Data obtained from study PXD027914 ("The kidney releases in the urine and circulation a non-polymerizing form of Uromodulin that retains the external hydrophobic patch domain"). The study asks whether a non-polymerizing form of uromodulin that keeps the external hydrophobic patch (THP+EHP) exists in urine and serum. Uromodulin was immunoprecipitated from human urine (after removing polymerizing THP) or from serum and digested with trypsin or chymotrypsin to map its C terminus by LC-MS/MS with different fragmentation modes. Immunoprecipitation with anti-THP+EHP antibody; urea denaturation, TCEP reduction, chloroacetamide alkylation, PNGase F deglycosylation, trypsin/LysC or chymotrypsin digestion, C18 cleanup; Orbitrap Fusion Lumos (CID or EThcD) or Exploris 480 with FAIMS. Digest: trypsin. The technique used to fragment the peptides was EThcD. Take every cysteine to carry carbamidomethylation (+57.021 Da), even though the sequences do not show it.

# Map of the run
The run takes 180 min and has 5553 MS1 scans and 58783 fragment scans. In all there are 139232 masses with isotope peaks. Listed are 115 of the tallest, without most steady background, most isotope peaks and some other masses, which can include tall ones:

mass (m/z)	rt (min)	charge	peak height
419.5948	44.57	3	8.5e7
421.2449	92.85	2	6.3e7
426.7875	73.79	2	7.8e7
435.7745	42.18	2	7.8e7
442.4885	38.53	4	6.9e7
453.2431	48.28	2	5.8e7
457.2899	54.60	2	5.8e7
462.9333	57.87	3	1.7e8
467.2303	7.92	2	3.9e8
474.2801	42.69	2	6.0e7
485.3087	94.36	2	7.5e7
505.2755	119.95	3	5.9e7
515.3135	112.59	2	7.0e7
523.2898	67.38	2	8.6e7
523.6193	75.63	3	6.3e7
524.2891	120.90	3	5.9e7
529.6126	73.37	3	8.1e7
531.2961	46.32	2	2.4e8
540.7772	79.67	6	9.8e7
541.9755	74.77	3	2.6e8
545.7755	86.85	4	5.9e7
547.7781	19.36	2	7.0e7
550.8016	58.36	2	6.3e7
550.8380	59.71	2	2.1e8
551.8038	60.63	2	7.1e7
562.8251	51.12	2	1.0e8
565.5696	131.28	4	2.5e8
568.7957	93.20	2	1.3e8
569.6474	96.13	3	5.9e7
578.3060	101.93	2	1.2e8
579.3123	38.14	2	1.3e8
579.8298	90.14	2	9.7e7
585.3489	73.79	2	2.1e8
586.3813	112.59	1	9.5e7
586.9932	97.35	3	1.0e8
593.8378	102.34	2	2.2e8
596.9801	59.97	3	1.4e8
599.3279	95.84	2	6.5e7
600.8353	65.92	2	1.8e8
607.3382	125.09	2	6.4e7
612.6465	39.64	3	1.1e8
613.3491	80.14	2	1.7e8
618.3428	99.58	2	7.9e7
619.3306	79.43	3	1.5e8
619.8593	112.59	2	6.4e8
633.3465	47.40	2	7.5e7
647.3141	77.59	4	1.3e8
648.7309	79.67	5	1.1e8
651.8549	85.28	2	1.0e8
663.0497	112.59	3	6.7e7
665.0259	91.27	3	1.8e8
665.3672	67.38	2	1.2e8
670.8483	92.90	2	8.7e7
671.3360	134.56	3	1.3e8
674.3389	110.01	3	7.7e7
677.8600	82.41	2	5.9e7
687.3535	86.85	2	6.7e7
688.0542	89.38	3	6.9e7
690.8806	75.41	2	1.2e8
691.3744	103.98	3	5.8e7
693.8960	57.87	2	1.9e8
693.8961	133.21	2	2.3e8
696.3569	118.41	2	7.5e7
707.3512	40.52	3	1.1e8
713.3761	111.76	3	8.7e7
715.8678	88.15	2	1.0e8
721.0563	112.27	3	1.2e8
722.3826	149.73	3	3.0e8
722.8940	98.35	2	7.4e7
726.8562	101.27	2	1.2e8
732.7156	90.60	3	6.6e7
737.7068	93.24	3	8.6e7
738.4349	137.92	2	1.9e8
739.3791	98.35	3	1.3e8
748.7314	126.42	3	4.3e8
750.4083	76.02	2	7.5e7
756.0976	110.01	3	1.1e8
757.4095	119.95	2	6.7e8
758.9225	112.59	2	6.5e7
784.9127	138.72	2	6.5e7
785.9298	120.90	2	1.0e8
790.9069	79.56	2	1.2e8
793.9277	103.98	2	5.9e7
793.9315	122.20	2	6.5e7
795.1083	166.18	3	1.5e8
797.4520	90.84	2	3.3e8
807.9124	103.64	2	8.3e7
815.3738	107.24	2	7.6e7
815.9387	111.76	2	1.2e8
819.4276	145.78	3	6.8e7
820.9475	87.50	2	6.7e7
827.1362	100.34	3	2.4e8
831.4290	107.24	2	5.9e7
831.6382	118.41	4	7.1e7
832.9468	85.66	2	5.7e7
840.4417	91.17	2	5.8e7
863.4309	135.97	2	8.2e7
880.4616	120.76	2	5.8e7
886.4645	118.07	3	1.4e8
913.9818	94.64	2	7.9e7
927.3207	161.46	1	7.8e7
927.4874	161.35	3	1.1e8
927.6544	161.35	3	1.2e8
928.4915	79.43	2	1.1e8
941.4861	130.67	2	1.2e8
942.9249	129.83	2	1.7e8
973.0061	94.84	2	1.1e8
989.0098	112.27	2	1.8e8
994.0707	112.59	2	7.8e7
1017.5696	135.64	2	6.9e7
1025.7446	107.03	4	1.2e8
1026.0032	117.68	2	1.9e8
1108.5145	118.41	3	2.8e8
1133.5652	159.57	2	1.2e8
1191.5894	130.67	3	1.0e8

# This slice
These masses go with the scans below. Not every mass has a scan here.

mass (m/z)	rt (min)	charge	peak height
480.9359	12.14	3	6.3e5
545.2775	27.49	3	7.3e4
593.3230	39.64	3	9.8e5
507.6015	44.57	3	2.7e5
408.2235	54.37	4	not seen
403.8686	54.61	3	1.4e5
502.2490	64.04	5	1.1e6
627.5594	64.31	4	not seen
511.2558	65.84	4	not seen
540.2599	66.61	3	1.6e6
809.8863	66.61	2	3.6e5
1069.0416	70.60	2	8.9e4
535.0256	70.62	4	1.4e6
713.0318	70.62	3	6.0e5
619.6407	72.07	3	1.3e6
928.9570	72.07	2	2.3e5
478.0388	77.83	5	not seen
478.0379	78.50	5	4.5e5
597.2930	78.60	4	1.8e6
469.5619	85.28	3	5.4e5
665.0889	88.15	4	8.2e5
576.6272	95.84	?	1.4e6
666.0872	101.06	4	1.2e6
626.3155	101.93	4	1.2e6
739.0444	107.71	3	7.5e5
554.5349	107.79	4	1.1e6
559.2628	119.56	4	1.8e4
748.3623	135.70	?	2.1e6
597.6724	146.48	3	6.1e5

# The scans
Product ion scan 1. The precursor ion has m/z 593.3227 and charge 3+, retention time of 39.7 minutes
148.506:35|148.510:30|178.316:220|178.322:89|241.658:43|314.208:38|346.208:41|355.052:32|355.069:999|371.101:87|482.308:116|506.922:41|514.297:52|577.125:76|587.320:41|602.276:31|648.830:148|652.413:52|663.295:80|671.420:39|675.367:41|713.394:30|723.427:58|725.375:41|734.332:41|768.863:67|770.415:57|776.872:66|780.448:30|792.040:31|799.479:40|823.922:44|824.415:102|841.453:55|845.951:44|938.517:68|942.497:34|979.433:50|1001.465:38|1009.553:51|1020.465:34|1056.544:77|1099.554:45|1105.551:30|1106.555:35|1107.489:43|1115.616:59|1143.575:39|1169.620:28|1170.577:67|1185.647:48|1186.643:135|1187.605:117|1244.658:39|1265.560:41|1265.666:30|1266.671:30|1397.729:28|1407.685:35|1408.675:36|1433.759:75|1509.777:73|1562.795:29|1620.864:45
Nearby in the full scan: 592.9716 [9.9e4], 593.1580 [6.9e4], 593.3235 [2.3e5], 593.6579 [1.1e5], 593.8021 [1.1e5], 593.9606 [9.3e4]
Putative IDs: {"AKEAPAAGGATGGSGIPPIR": 0.99}
Explained peaks: {"482.308": "y4", "241.658": "y4^2+", "652.413": "y6", "723.427": "z7", "780.448": "z8", "938.517": "z10", "1009.553": "z11", "1265.666": "z15", "1433.759": "z17", "1562.795": "z18", "845.951": "z19^2+", "648.830": "b16^2+", "346.208": "c3", "514.297": "c5", "713.394": "c8", "770.415": "c9", "841.453": "c10", "942.497": "c11", "1056.544": "c13", "1143.575": "c14", "1620.864": "c19", "1266.671": "z15+H", "587.320": "precursor-H2O^3+"}

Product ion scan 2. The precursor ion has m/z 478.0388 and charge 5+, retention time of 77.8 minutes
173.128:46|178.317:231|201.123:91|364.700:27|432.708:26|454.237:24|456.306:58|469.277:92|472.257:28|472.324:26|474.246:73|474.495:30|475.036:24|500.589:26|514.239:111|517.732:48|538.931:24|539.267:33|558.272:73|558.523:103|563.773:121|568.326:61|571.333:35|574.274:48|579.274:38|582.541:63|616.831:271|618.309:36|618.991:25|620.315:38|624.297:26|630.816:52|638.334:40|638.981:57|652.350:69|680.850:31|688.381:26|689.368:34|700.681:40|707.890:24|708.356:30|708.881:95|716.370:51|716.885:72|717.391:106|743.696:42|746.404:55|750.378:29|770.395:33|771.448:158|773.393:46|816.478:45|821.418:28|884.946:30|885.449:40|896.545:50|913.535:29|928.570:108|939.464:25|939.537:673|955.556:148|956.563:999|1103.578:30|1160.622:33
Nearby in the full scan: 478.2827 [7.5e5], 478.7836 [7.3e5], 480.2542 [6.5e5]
Putative IDs: {"GVYHLADDYIIVYTAGHGHER": 0.90}
Explained peaks: {"432.708": "y8^2+", "514.239": "y9^2+", "563.773": "y10^2+", "620.315": "y11^2+", "750.378": "z13^2+", "500.589": "z13^3+", "538.931": "z14^3+", "517.732": "b9^2+", "574.274": "b10^2+", "630.816": "b11^2+", "474.246": "c4", "773.393": "c7", "770.395": "c13^2+", "884.946": "c16^2+", "700.681": "c19^3+", "743.696": "c20^3+", "539.267": "z14^3+ 13C", "885.449": "c16^2+ 13C"}

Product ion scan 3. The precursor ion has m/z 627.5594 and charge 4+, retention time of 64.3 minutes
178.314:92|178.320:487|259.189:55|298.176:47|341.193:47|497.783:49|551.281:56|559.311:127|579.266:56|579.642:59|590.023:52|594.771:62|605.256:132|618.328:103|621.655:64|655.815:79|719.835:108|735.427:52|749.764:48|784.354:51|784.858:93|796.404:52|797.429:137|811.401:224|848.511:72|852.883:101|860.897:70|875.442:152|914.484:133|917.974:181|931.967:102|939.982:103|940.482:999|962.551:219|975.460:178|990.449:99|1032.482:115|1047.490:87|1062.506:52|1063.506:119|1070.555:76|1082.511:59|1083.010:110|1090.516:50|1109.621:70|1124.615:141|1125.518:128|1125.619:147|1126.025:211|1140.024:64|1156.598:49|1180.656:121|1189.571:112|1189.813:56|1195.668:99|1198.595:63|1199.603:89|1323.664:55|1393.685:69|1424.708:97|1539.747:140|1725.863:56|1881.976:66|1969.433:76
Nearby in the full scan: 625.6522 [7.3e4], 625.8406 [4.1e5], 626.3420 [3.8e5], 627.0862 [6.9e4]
Putative IDs: {"LVDALQFHEEHGEVCPANWKK": 0.99}
Explained peaks: {"860.897": "y14^2+", "1090.516": "y18^2+", "259.189": "z2", "559.311": "z4", "719.835": "z12^2+", "784.354": "z13^2+", "852.883": "z14^2+", "990.449": "z16^2+", "1082.511": "z18^2+", "1140.024": "z19^2+", "1070.555": "c9", "1199.603": "c10", "1393.685": "c12", "811.401": "c14^2+", "975.460": "c17^2+", "1032.482": "c18^2+", "1125.518": "c19^2+", "1189.571": "c20^2+", "1198.595": "c10-H", "784.858": "z13^2+ 13C", "1083.010": "z18^2+ 13C", "1126.025": "c19^2+ 13C"}

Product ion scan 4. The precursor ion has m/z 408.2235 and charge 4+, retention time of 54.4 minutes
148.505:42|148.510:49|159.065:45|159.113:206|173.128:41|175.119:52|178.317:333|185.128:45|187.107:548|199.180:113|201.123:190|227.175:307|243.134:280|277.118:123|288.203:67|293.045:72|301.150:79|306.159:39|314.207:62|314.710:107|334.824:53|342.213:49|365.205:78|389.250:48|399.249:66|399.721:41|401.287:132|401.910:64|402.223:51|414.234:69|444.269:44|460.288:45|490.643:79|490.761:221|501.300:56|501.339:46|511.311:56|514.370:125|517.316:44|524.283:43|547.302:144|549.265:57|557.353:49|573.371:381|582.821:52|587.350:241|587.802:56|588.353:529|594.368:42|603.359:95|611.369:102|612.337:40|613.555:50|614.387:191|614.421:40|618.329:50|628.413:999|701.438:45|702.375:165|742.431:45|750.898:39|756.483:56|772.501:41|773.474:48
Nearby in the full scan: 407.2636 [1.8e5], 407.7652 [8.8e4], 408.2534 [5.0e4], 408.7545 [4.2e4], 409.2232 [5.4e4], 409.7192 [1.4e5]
Putative IDs: {"HGLASALGDTPHVNLK": 0.60, "FDPGSPWSLELLIR": 0.05}
The fragments do not clearly separate these candidates.
Explained peaks for the leading candidate: {"490.761": "y9^2+", "547.302": "y10^2+", "365.205": "y10^3+", "582.821": "y11^2+", "618.329": "z12^2+", "587.802": "c12^2+", "750.898": "c15^2+"}

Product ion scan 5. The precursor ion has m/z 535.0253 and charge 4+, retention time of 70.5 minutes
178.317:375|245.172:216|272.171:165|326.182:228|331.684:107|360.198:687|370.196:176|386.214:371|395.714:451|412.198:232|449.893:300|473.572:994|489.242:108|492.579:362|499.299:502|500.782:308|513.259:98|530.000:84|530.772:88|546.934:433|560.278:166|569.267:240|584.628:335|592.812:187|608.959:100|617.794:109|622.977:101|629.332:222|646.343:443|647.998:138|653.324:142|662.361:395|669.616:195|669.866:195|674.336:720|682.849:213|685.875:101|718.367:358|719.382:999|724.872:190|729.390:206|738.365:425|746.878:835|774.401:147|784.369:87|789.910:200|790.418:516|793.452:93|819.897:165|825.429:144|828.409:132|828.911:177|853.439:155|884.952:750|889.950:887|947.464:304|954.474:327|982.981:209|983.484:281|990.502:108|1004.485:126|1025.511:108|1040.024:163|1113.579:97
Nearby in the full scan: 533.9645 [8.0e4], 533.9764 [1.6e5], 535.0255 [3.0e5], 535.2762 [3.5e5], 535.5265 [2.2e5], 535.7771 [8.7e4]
Putative IDs: {"RADEAHSIGAEPLAGYLNPR": 0.99}
Explained peaks: {"272.171": "y2", "386.214": "y3", "499.299": "y4", "662.361": "y5", "331.684": "y5^2+", "719.382": "y6", "790.418": "y7", "395.714": "y7^2+", "500.782": "y9^2+", "629.332": "y12^2+", "685.875": "y13^2+", "729.390": "y14^2+", "370.196": "z3", "646.343": "z5", "774.401": "z7", "1113.579": "z10", "592.812": "z11^2+", "789.910": "z15^2+", "825.429": "z16^2+", "889.950": "z17^2+", "947.464": "z18^2+", "982.981": "z19^2+", "569.267": "b11^2+", "617.794": "b12^2+", "412.198": "b12^3+", "674.336": "b13^2+", "449.893": "b13^3+", "473.572": "b14^3+", "738.365": "b15^2+", "492.579": "b15^3+", "819.897": "b16^2+", "546.934": "b16^3+", "584.628": "b17^3+", "245.172": "c2", "360.198": "c3", "489.242": "c4", "560.278": "c5", "784.369": "c7", "954.474": "c9", "1025.511": "c10", "513.259": "c10^2+", "682.849": "c13^2+", "718.367": "c14^2+", "746.878": "c15^2+", "828.409": "c16^2+", "884.952": "c17^2+", "990.502": "c19^2+", "530.772": "precursor-NH3^4+", "828.911": "c16^2+ 13C", "983.484": "z19^2+ 13C"}

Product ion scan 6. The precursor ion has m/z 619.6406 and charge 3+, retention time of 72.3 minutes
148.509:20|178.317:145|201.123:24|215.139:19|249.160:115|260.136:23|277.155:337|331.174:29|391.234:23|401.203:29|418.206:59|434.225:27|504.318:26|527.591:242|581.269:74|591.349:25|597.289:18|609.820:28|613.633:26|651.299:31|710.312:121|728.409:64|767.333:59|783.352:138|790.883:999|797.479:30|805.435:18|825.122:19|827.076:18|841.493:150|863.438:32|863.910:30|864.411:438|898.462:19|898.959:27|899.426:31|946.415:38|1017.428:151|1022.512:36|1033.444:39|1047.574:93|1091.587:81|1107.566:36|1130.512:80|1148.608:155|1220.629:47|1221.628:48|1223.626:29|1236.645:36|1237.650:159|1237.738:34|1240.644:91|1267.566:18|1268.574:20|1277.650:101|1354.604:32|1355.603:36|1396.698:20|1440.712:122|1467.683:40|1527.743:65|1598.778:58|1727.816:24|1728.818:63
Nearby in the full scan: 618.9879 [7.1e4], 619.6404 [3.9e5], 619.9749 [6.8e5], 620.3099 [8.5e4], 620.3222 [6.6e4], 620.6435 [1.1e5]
Putative IDs: {"LYPLSHISYGEYSAEK": 0.99}
Explained peaks: {"434.225": "y4", "597.289": "y5", "783.352": "y7", "946.415": "y8", "1033.444": "y9", "790.883": "y14^2+", "527.591": "y14^3+", "260.136": "z2", "331.174": "z3", "418.206": "z4", "581.269": "z5", "710.312": "z6", "767.333": "z7", "1017.428": "z9", "1130.512": "z10", "1267.566": "z11", "1354.604": "z12", "1467.683": "z13", "277.155": "b2", "391.234": "c3", "504.318": "c4", "591.349": "c5", "728.409": "c6", "841.493": "c7", "1091.587": "c9", "1148.608": "c10", "1277.650": "c11", "1440.712": "c12", "1527.743": "c13", "1598.778": "c14", "1727.816": "c15", "864.411": "c15^2+", "1268.574": "z11+H", "1355.603": "z12+H", "1728.818": "z15+H", "249.160": "a2", "613.633": "precursor-H2O^3+", "201.123": "internal LS"}

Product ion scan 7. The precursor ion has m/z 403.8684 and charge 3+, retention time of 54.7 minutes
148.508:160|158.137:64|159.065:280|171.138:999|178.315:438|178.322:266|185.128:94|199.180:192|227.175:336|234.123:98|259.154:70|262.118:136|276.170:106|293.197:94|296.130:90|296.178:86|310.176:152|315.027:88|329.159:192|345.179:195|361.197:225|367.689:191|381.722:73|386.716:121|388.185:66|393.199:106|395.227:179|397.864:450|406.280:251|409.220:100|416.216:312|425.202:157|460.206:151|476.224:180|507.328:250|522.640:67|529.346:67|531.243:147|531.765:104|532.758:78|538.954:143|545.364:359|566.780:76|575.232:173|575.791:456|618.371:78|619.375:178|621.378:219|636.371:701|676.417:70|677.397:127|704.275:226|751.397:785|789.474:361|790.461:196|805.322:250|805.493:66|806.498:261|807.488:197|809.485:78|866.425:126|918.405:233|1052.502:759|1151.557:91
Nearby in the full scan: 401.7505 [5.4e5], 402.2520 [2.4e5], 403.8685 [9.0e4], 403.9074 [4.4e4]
Putative IDs: {"FKITEDDWR": 0.99}
Explained peaks: {"361.197": "y2", "476.224": "y3", "296.130": "y4^2+", "531.765": "y8^2+", "345.179": "z2", "460.206": "z3", "575.232": "z4", "704.275": "z5", "805.322": "z6", "918.405": "z7", "276.170": "b2", "310.176": "b5^2+", "367.689": "b6^2+", "425.202": "b7^2+", "293.197": "c2", "406.280": "c3", "507.328": "c4", "636.371": "c5", "751.397": "c6", "866.425": "c7", "1052.502": "c8", "397.864": "precursor-H2O^3+"}

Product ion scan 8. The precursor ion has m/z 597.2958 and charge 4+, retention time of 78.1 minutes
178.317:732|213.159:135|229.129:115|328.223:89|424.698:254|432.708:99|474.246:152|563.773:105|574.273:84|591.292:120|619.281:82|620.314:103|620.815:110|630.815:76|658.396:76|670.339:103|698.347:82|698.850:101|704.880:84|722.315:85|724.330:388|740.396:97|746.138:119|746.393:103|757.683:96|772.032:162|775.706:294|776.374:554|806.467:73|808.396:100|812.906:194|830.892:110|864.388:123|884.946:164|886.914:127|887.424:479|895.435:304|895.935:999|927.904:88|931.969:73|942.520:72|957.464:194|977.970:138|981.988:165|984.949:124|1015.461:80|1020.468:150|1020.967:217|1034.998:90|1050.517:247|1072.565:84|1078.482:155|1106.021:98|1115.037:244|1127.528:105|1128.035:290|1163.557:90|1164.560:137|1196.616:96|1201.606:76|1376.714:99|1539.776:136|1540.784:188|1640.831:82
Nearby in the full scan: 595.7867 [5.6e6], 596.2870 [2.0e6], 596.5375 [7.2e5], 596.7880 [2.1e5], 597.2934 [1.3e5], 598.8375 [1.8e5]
The same neutral mass as scan 2, at another charge and at about the same time. The peaks in common include scan 2's b10^2+, b11^2+, c4, c16^2+, y8^2+, y10^2+ and y11^2+.
Putative IDs: {"GVYHLADDYIIVYTAGHGHER": 0.99}
Explained peaks: {"432.708": "y8^2+", "563.773": "y10^2+", "620.314": "y11^2+", "619.281": "z5", "424.698": "z8^2+", "957.464": "z17^2+", "574.273": "b10^2+", "630.815": "b11^2+", "474.246": "c4", "1164.560": "c10", "1376.714": "c12", "1539.776": "c13", "1640.831": "c14", "884.946": "c16^2+", "981.988": "c18^2+", "1050.517": "c19^2+", "1115.037": "c20^2+", "1163.557": "c10-H", "620.815": "y11^2+ 13C", "1540.784": "c13 13C"}

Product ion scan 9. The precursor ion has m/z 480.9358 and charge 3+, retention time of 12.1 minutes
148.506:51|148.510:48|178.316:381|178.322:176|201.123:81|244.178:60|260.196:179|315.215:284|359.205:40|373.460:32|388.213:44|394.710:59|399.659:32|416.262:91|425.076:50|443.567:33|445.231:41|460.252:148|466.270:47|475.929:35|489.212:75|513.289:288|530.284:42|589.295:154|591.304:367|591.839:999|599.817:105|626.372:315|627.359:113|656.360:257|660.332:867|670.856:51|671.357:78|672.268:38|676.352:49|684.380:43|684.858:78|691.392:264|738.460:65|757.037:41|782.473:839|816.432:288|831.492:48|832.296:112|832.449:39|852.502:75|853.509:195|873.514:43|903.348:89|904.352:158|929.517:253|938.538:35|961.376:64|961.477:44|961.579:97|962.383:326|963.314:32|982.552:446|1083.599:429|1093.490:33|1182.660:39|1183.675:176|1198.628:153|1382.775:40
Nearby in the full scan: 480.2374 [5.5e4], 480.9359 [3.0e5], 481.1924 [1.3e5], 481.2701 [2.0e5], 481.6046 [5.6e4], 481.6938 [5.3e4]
Putative IDs: {"GNARPIRAETDLK": 0.99}
Explained peaks: {"260.196": "y2", "676.352": "y6", "832.449": "y7", "244.178": "z2", "359.205": "z3", "460.252": "z4", "589.295": "z5", "660.332": "z6", "816.432": "z7", "929.517": "z8", "1182.660": "z10", "591.839": "z10^2+", "627.359": "z11^2+", "684.380": "z12^2+", "591.304": "b11^2+", "513.289": "c5", "626.372": "c6", "782.473": "c7", "853.509": "c8", "982.552": "c9", "1083.599": "c10", "1198.628": "c11", "599.817": "c11^2+", "656.360": "c12^2+", "1183.675": "z10+H", "852.502": "c8-H"}

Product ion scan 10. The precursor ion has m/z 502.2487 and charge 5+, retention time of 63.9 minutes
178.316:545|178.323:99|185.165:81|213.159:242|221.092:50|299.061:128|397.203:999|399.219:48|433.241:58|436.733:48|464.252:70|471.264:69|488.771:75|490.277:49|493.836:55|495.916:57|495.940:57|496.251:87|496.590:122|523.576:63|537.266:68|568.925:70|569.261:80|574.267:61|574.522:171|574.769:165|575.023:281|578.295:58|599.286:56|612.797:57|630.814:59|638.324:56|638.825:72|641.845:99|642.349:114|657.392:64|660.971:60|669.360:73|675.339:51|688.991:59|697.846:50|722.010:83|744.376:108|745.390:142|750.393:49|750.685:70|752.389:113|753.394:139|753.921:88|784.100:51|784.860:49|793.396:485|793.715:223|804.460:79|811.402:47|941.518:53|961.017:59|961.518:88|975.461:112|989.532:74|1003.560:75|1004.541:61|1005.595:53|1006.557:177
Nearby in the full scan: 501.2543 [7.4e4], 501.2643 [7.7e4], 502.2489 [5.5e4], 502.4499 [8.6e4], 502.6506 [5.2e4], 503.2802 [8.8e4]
Putative IDs: {"LVDALQFHEEHGEVCPANWKK": 0.99}
Explained peaks: {"574.267": "y14^3+", "568.925": "z14^3+", "722.010": "z18^3+", "213.159": "b2", "399.219": "b4", "657.392": "c6", "804.460": "c7", "941.518": "c8", "471.264": "c8^2+", "811.402": "c14^2+", "975.461": "c17^2+", "750.685": "c19^3+", "185.165": "a2", "569.261": "z14^3+ 13C"}

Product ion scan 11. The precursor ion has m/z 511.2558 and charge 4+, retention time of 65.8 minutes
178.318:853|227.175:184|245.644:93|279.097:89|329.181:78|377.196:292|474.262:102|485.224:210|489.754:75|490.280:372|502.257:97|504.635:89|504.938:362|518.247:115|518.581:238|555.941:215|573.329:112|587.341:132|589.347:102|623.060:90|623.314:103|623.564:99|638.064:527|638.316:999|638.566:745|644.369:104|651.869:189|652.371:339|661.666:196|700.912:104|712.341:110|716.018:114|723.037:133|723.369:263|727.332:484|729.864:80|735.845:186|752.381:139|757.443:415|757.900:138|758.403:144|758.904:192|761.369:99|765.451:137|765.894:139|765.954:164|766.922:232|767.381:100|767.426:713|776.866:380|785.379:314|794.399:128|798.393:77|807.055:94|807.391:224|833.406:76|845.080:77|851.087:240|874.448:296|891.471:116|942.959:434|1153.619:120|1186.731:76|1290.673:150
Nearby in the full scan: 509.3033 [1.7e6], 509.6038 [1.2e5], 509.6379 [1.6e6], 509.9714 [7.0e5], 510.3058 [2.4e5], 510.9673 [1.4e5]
Putative IDs: {"YDKPVDRESAYEVLMAR": 0.90}
Explained peaks: {"377.196": "y3", "490.280": "y4", "245.644": "y4^2+", "589.347": "y5", "474.262": "z4", "573.329": "z5", "712.341": "z12^2+", "279.097": "b2", "874.448": "b7", "727.332": "b12^2+", "485.224": "b12^3+", "776.866": "b13^2+", "518.247": "b13^3+", "833.406": "b14^2+", "555.941": "b14^3+", "891.471": "c7", "735.845": "c12^2+", "785.379": "c13^2+", "942.959": "c16^2+", "761.369": "y13-NH3^2+"}

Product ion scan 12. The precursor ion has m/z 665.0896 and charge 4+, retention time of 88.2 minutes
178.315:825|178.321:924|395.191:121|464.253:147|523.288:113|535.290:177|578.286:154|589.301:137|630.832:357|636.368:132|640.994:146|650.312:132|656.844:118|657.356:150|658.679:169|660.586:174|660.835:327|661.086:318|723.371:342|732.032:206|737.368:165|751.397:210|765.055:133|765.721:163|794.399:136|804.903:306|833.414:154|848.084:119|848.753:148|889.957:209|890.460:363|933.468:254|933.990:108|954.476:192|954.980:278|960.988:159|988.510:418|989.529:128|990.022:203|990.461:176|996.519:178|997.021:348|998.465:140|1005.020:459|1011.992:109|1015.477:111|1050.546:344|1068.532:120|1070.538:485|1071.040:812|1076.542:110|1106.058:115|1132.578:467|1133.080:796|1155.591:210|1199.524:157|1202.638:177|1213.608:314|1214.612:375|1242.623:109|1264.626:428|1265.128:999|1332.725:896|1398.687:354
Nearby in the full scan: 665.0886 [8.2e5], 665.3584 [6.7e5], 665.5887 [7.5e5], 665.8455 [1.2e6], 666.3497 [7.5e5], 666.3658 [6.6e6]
Putative IDs: {"VDYKIDEIGYQGKPVGSAAMAVSMK": 0.99}
Explained peaks: {"464.253": "y4", "535.290": "y5", "737.368": "y7", "1076.542": "y21^2+", "650.312": "z6", "630.832": "z13^2+", "723.371": "z15^2+", "804.903": "z16^2+", "833.414": "z17^2+", "889.957": "z18^2+", "954.476": "z19^2+", "1011.992": "z20^2+", "1068.532": "z21^2+", "848.084": "z24^3+", "960.988": "b18^2+", "640.994": "b18^3+", "732.032": "b21^3+", "765.055": "b22^3+", "395.191": "c3", "523.288": "c4", "636.368": "c5", "751.397": "c6", "1050.546": "c9", "1213.608": "c10", "1398.687": "c12", "890.460": "c16^2+", "933.990": "c17^2+", "1005.020": "c19^2+", "1070.538": "c20^2+", "1106.058": "c21^2+", "1155.591": "c22^2+", "1264.626": "c24^2+", "660.586": "precursor-H2O^4+", "660.835": "precursor-NH3^4+", "661.086": "precursor-NH3^4+ 13C", "954.980": "z19^2+ 13C", "1071.040": "c20^2+ 13C", "1214.612": "c10 13C", "1265.128": "c24^2+ 13C"}

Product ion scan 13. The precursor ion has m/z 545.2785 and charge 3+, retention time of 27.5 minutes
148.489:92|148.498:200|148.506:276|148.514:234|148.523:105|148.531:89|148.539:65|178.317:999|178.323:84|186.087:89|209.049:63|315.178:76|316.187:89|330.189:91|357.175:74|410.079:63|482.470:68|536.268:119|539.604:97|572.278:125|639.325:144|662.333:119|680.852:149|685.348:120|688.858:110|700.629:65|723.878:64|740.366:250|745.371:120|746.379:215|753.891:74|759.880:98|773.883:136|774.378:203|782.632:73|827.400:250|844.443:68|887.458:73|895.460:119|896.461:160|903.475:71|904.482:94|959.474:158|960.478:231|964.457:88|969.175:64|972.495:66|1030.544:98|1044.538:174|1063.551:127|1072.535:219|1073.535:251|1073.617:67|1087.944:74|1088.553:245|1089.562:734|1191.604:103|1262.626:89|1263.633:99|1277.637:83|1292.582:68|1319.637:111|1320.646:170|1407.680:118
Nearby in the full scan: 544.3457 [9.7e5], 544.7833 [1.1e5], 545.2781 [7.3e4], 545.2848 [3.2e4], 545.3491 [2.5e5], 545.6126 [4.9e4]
Putative IDs: {"AGEVSPLHSAPQESKP": 0.99}
Explained peaks: {"685.348": "y6", "1277.637": "y12", "639.325": "y12^2+", "688.858": "y13^2+", "315.178": "z3", "572.278": "z5", "740.366": "z7", "827.400": "z8", "964.457": "z9", "680.852": "z13^2+", "745.371": "z14^2+", "773.883": "z15^2+", "357.175": "b4", "759.880": "b15^2+", "895.460": "c9", "1063.551": "c11", "1191.604": "c12", "1320.646": "c13", "1407.680": "c14", "316.187": "z3+H", "1262.626": "z12+H", "1319.637": "c13-H", "539.604": "precursor-NH3^3+", "774.378": "z15^2+ 13C", "1263.633": "z12+H 13C"}

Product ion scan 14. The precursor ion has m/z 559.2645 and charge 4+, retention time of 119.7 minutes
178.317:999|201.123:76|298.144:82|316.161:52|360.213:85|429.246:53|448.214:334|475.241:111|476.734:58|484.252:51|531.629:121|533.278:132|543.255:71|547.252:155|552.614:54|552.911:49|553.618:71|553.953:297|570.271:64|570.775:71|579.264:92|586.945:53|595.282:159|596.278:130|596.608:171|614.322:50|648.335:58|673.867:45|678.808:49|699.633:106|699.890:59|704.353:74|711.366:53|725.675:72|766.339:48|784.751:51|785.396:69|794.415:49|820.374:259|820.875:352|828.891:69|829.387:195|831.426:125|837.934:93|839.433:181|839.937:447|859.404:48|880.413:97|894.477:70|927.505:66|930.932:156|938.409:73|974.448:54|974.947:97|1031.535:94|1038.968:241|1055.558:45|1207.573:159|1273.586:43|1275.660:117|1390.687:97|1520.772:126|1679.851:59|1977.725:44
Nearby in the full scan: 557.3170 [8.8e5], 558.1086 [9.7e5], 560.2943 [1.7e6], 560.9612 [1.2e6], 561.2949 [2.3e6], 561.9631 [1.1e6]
Putative IDs: {"RWDDPAFPHSFPWFGSER": 0.90}
Explained peaks: {"448.214": "y4", "595.282": "y5", "298.144": "y5^2+", "579.264": "z5", "938.409": "z16^2+", "678.808": "b11^2+", "820.374": "b13^2+", "547.252": "b13^3+", "596.278": "b14^3+", "360.213": "c2", "475.241": "c3", "570.271": "c9^2+", "828.891": "c13^2+", "930.932": "c15^2+", "974.448": "c16^2+", "1038.968": "c17^2+", "570.775": "c9^2+ 13C", "596.608": "b14^3+ 13C", "820.875": "b13^2+ 13C", "974.947": "c16^2+ 13C"}

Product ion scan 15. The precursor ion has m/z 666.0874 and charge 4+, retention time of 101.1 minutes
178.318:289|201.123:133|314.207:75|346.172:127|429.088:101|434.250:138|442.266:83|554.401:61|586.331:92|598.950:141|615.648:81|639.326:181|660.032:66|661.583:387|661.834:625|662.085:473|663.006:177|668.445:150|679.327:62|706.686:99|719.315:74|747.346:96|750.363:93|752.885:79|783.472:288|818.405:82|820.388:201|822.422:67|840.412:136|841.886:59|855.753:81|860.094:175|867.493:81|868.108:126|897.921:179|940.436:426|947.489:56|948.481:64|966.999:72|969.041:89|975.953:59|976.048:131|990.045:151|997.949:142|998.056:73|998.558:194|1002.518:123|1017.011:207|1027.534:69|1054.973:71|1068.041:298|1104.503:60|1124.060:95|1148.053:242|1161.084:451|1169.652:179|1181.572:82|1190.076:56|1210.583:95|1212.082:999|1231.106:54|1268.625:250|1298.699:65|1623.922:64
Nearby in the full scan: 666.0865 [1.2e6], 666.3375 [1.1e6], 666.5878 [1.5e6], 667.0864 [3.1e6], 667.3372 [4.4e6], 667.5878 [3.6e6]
Putative IDs: {"KPVLVGGDTPTSDGYMLFHDVDVAK": 0.50, "KPVIVGGDTPTSDGYMLFHDVDVAK": 0.50}
These differ only by I and L, which have the same mass.
Explained peaks for the leading candidate: {"897.921": "y16^2+", "598.950": "y16^3+", "1027.534": "z9", "747.346": "z13^2+", "940.436": "z17^2+", "997.949": "z18^2+", "1054.973": "z20^2+", "1104.503": "z21^2+", "1210.583": "z23^2+", "867.493": "b9", "434.250": "b9^2+", "554.401": "c5", "668.445": "c7", "783.472": "c8", "1169.652": "c12", "752.885": "c15^2+", "818.405": "c16^2+", "948.481": "c18^2+", "1017.011": "c19^2+", "1124.060": "c21^2+", "1181.572": "c22^2+", "1231.106": "c23^2+", "201.123": "y2-NH3", "661.583": "precursor-H2O^4+", "661.834": "precursor-NH3^4+", "662.085": "precursor-NH3^4+ 13C"}

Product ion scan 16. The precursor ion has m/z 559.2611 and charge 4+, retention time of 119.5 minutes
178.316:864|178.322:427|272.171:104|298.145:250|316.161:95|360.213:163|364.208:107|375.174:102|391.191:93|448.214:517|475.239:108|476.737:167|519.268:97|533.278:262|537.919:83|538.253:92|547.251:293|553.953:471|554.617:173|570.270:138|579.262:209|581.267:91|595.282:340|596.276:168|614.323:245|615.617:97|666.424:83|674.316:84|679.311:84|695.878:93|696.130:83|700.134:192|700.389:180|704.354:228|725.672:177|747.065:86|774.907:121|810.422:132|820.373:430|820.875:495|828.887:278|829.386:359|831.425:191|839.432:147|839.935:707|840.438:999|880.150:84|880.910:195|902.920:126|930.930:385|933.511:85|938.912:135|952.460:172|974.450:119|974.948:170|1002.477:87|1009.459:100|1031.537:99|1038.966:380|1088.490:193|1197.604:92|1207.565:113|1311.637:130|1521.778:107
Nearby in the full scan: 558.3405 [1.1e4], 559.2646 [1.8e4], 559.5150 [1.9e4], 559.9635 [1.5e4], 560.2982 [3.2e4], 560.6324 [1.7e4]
Same precursor as scan 14 and at about the same time. Shared peaks include that scan's c13^2+, c15^2+, c16^2+, c17^2+, y4, y5, y5^2+ and z5.
Putative IDs: {"RWDDPAFPHSFPWFGSER": 0.99}
Explained peaks: {"391.191": "y3", "448.214": "y4", "595.282": "y5", "298.145": "y5^2+", "375.174": "z3", "579.262": "z5", "1009.459": "z8", "820.373": "b13^2+", "547.251": "b13^3+", "596.276": "b14^3+", "360.213": "c2", "475.239": "c3", "1002.477": "c8", "570.270": "c9^2+", "828.887": "c13^2+", "930.930": "c15^2+", "974.450": "c16^2+", "1038.966": "c17^2+", "820.875": "b13^2+ 13C", "829.386": "c13^2+ 13C", "974.948": "c16^2+ 13C"}

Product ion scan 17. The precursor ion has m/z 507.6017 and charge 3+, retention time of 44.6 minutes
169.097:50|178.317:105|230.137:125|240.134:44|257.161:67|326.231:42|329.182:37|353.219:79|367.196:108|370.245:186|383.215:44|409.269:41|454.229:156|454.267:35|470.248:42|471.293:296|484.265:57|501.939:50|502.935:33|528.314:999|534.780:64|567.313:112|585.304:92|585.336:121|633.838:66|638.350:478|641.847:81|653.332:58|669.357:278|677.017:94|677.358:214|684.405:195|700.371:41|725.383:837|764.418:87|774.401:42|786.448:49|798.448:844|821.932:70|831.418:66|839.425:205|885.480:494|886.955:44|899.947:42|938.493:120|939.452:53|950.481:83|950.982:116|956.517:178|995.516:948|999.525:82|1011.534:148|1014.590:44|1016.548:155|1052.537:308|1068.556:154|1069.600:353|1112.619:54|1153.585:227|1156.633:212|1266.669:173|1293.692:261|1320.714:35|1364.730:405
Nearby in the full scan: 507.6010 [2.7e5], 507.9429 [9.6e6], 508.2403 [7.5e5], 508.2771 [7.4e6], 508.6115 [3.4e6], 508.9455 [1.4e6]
Putative IDs: no reliable match
Part of the spectrum fits: APALTGGVNSAISHAR/3 at m/z 507.94, with b2 169.097, b3 240.134, b4 353.219, y3 383.215, b5 454.267, y4 470.248, y10 1011.534, y11 1068.556

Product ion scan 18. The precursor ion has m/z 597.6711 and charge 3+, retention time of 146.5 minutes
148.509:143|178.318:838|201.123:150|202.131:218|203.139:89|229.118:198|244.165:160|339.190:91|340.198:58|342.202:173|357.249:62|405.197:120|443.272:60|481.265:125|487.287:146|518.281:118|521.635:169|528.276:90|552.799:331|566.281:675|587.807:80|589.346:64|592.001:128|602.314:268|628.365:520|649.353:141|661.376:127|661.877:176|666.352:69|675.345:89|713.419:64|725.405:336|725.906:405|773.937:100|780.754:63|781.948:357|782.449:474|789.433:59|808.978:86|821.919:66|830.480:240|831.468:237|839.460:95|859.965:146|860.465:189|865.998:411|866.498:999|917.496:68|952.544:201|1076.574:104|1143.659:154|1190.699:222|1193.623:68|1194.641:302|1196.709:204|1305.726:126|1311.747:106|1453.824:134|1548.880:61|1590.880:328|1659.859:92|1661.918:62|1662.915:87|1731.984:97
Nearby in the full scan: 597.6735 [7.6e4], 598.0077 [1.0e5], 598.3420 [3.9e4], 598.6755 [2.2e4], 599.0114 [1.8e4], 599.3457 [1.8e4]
Putative IDs: {"DLLQDTLTILAPAAHAK": 0.75, "DLIQDTLTILAPAAHAK": 0.25}
These differ only by I and L, which have the same mass.
Explained peaks for the leading candidate: {"661.376": "y13^2+", "725.405": "y14^2+", "781.948": "y15^2+", "521.635": "y15^3+", "202.131": "z2", "339.190": "z3", "481.265": "z5", "649.353": "z7", "1190.699": "z12", "1305.726": "z13", "773.937": "z15^2+", "830.480": "z16^2+", "229.118": "b2", "342.202": "b3", "487.287": "c4", "602.314": "c5", "917.496": "c8", "1143.659": "c10", "1311.747": "c12", "1453.824": "c14", "1590.880": "c15", "1661.918": "c16", "831.468": "c16^2+", "203.139": "z2+H", "340.198": "z3+H", "201.123": "a2", "592.001": "precursor-NH3^3+", "661.877": "y13^2+ 13C", "725.906": "y14^2+ 13C", "782.449": "y15^2+ 13C", "1662.915": "c16 13C"}

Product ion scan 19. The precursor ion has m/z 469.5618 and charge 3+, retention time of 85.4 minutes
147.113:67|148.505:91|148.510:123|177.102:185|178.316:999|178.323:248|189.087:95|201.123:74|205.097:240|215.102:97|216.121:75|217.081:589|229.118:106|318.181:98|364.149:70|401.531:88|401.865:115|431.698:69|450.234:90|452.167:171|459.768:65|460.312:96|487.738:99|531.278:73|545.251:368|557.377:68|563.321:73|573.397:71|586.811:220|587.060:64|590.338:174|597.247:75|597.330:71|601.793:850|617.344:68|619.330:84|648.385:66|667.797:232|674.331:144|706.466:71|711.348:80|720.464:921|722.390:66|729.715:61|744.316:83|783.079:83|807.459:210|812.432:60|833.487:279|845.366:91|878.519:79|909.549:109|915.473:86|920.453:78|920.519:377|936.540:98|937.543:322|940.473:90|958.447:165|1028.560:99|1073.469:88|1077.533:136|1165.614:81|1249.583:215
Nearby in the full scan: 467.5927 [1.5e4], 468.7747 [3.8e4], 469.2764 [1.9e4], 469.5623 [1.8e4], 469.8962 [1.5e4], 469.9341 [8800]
Putative IDs: {"GFIDLTFEHDGR": 0.99}
Explained peaks: {"487.738": "y8^2+", "545.251": "y9^2+", "601.793": "y10^2+", "401.531": "y10^3+", "216.121": "z2", "597.247": "z5", "744.316": "z6", "845.366": "z7", "958.447": "z8", "1073.469": "z9", "205.097": "b2", "318.181": "b3", "450.234": "c4", "563.321": "c5", "940.473": "c8", "1077.533": "c9", "1249.583": "c11", "177.102": "a2", "401.865": "y10^3+ 13C"}
Likely co-fragmented peptide: SEFLSLIK/2 at m/z 468.77, with y1 147.113, b2 217.081, b3 364.149, y4 460.312, y5 573.397, y6 720.464

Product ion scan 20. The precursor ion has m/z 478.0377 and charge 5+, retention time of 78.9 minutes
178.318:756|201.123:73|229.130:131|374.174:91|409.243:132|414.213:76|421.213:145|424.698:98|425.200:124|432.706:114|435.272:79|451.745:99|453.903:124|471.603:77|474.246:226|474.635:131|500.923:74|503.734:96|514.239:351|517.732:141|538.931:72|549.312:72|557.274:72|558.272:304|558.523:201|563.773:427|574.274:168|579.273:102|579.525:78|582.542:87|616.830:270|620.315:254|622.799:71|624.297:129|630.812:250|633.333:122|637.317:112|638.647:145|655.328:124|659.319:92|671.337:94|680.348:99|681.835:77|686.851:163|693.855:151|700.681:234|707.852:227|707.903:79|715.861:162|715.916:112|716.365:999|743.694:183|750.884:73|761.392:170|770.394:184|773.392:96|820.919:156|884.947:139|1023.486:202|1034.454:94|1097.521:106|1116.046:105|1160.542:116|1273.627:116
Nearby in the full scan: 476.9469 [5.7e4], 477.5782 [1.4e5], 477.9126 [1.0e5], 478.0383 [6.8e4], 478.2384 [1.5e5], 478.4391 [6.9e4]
Same neutral mass as scan 8, at another charge. Recurring here: that scan's b10^2+, b11^2+, c4, c16^2+, y8^2+, y10^2+, y11^2+ and z8^2+.
Putative IDs: {"GVYHLADDYIIVYTAGHGHER": 0.99}
Explained peaks: {"432.706": "y8^2+", "514.239": "y9^2+", "563.773": "y10^2+", "620.315": "y11^2+", "425.200": "z3", "374.174": "z7^2+", "424.698": "z8^2+", "538.931": "z14^3+", "638.647": "z17^3+", "1034.454": "b9", "517.732": "b9^2+", "574.274": "b10^2+", "630.812": "b11^2+", "680.348": "b12^2+", "474.246": "c4", "773.392": "c7", "770.394": "c13^2+", "820.919": "c14^2+", "884.947": "c16^2+", "700.681": "c19^3+", "743.694": "c20^3+", "1097.521": "b20-H2O^2+", "474.635": "precursor-NH3^5+", "414.213": "internal YHL"}

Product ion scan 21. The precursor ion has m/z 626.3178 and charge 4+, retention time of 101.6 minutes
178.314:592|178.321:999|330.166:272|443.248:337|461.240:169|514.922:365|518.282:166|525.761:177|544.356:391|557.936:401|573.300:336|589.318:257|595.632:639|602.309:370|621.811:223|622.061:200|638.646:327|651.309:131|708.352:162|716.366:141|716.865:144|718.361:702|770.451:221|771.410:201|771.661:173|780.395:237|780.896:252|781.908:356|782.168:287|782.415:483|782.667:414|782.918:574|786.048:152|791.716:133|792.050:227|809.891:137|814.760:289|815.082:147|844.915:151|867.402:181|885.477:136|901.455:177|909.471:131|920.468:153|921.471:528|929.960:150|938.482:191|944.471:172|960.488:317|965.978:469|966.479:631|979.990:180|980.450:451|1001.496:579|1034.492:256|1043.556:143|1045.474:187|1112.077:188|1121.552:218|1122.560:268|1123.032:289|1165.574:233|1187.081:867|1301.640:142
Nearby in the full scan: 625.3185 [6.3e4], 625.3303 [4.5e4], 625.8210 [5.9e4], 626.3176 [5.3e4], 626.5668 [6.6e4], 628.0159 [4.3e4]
Putative IDs: {"LKREEPDNFGDIQEIEAEIEK": 0.50, "LKREEPDNFGDIQELEAEIEK": 0.50}
These differ only by I and L, which have the same mass.
Explained peaks for the leading candidate: {"518.282": "y4", "589.318": "y5", "718.361": "y6", "960.488": "y8", "573.300": "z5", "944.471": "z8", "809.891": "z14^2+", "867.402": "z15^2+", "980.450": "z17^2+", "1123.032": "z19^2+", "651.309": "b11^2+", "514.922": "b13^3+", "557.936": "b14^3+", "595.632": "b15^3+", "638.646": "b16^3+", "786.048": "b20^3+", "544.356": "c4", "770.451": "c6", "885.477": "c7", "602.309": "c10^2+", "716.366": "c12^2+", "780.395": "c13^2+", "844.915": "c14^2+", "901.455": "c15^2+", "965.978": "c16^2+", "1001.496": "c17^2+", "1122.560": "c19^2+", "1187.081": "c20^2+", "791.716": "c20^3+", "1301.640": "z11+H", "621.811": "precursor-H2O^4+", "622.061": "precursor-NH3^4+", "716.865": "c12^2+ 13C", "780.896": "c13^2+ 13C", "792.050": "c20^3+ 13C", "966.479": "c16^2+ 13C"}

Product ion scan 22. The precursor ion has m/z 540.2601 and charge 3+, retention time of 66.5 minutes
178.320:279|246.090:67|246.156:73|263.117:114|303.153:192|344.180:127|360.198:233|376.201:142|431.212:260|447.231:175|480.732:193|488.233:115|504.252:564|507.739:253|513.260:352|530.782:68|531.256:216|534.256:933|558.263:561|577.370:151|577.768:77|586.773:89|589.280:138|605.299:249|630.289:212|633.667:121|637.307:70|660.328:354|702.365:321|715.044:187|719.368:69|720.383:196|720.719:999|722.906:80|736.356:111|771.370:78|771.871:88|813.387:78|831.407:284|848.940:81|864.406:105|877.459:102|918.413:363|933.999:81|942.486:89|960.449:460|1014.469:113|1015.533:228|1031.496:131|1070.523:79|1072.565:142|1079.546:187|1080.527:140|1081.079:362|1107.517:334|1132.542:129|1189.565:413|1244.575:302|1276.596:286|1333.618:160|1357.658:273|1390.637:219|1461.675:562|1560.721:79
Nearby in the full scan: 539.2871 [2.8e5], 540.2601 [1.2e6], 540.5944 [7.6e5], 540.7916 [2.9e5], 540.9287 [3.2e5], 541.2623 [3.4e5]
Putative IDs: {"MNLHFEELTGSGGAR": 0.99}
Explained peaks: {"246.156": "y2", "360.198": "y4", "447.231": "y5", "504.252": "y6", "605.299": "y7", "303.153": "y7^2+", "344.180": "z4", "431.212": "z5", "488.233": "z6", "589.280": "z7", "702.365": "z8", "831.407": "z9", "960.449": "z10", "480.732": "z10^2+", "1107.517": "z11", "1244.575": "z12", "1357.658": "z13", "736.356": "z14^2+", "246.090": "b2", "1014.469": "b8", "507.739": "b8^2+", "558.263": "b9^2+", "586.773": "b10^2+", "630.289": "b11^2+", "263.117": "c2", "376.201": "c3", "513.260": "c4", "660.328": "c5", "918.413": "c7", "1031.496": "c8", "1132.542": "c9", "1189.565": "c10", "1276.596": "c11", "1333.618": "c12", "1390.637": "c13", "1461.675": "c14", "577.768": "b10-H2O^2+", "534.256": "precursor-H2O^3+"}

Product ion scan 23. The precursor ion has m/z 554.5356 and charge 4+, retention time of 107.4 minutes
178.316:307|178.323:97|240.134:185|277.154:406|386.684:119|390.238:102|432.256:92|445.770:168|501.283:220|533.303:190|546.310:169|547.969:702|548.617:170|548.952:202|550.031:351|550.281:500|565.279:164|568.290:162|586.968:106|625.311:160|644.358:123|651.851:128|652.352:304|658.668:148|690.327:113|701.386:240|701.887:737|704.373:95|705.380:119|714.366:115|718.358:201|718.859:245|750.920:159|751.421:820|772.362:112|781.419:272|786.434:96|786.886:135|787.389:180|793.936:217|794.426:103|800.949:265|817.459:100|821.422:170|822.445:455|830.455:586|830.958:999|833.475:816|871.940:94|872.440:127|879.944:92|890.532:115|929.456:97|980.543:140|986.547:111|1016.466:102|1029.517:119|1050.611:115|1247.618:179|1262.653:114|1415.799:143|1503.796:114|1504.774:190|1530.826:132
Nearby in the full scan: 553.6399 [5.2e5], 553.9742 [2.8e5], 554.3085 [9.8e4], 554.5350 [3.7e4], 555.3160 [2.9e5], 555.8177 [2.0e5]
Putative IDs: {"ELVDAVHSYGGLVFHDVTTR": 0.90}
Explained peaks: {"879.944": "y16^2+", "586.968": "y16^3+", "625.311": "y17^3+", "718.358": "z13^2+", "786.886": "z14^2+", "871.940": "z16^2+", "929.456": "z17^2+", "644.358": "c6", "781.419": "c7", "1504.774": "c14", "821.422": "c15^2+", "1029.517": "c19^2+", "550.031": "precursor-H2O^4+", "550.281": "precursor-NH3^4+", "718.859": "z13^2+ 13C", "787.389": "z14^2+ 13C", "872.440": "z16^2+ 13C"}

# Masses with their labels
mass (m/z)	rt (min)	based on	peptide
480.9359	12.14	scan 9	GNARPIRAETDLK
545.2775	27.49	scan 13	AGEVSPLHSAPQESKP
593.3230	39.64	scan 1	AKEAPAAGGATGGSGIPPIR
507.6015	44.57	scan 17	unknown
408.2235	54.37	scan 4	HGLASALGDTPHVNLK (uncertain)
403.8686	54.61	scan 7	FKITEDDWR
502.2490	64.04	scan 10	LVDALQFHEEHGEVCPANWKK
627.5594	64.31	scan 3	LVDALQFHEEHGEVCPANWKK
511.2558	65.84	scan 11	YDKPVDRESAYEVLMAR
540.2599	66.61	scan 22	MNLHFEELTGSGGAR
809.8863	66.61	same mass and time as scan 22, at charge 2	MNLHFEELTGSGGAR
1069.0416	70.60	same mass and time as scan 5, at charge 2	RADEAHSIGAEPLAGYLNPR
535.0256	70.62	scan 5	RADEAHSIGAEPLAGYLNPR
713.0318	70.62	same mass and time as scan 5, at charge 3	RADEAHSIGAEPLAGYLNPR
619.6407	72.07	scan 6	LYPLSHISYGEYSAEK
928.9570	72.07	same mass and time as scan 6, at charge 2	LYPLSHISYGEYSAEK
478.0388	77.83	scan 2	GVYHLADDYIIVYTAGHGHER
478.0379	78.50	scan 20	GVYHLADDYIIVYTAGHGHER
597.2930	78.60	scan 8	GVYHLADDYIIVYTAGHGHER
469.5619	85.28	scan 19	GFIDLTFEHDGR
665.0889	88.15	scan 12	VDYKIDEIGYQGKPVGSAAMAVSMK
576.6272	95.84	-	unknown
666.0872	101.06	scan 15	KPVLVGGDTPTSDGYMLFHDVDVAK (I or L uncertain)
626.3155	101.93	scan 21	LKREEPDNFGDIQEIEAEIEK (I or L uncertain)
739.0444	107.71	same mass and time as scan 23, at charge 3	ELVDAVHSYGGLVFHDVTTR
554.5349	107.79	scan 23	ELVDAVHSYGGLVFHDVTTR
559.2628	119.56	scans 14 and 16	RWDDPAFPHSFPWFGSER
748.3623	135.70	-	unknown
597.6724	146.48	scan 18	DLLQDTLTILAPAAHAK (I or L uncertain)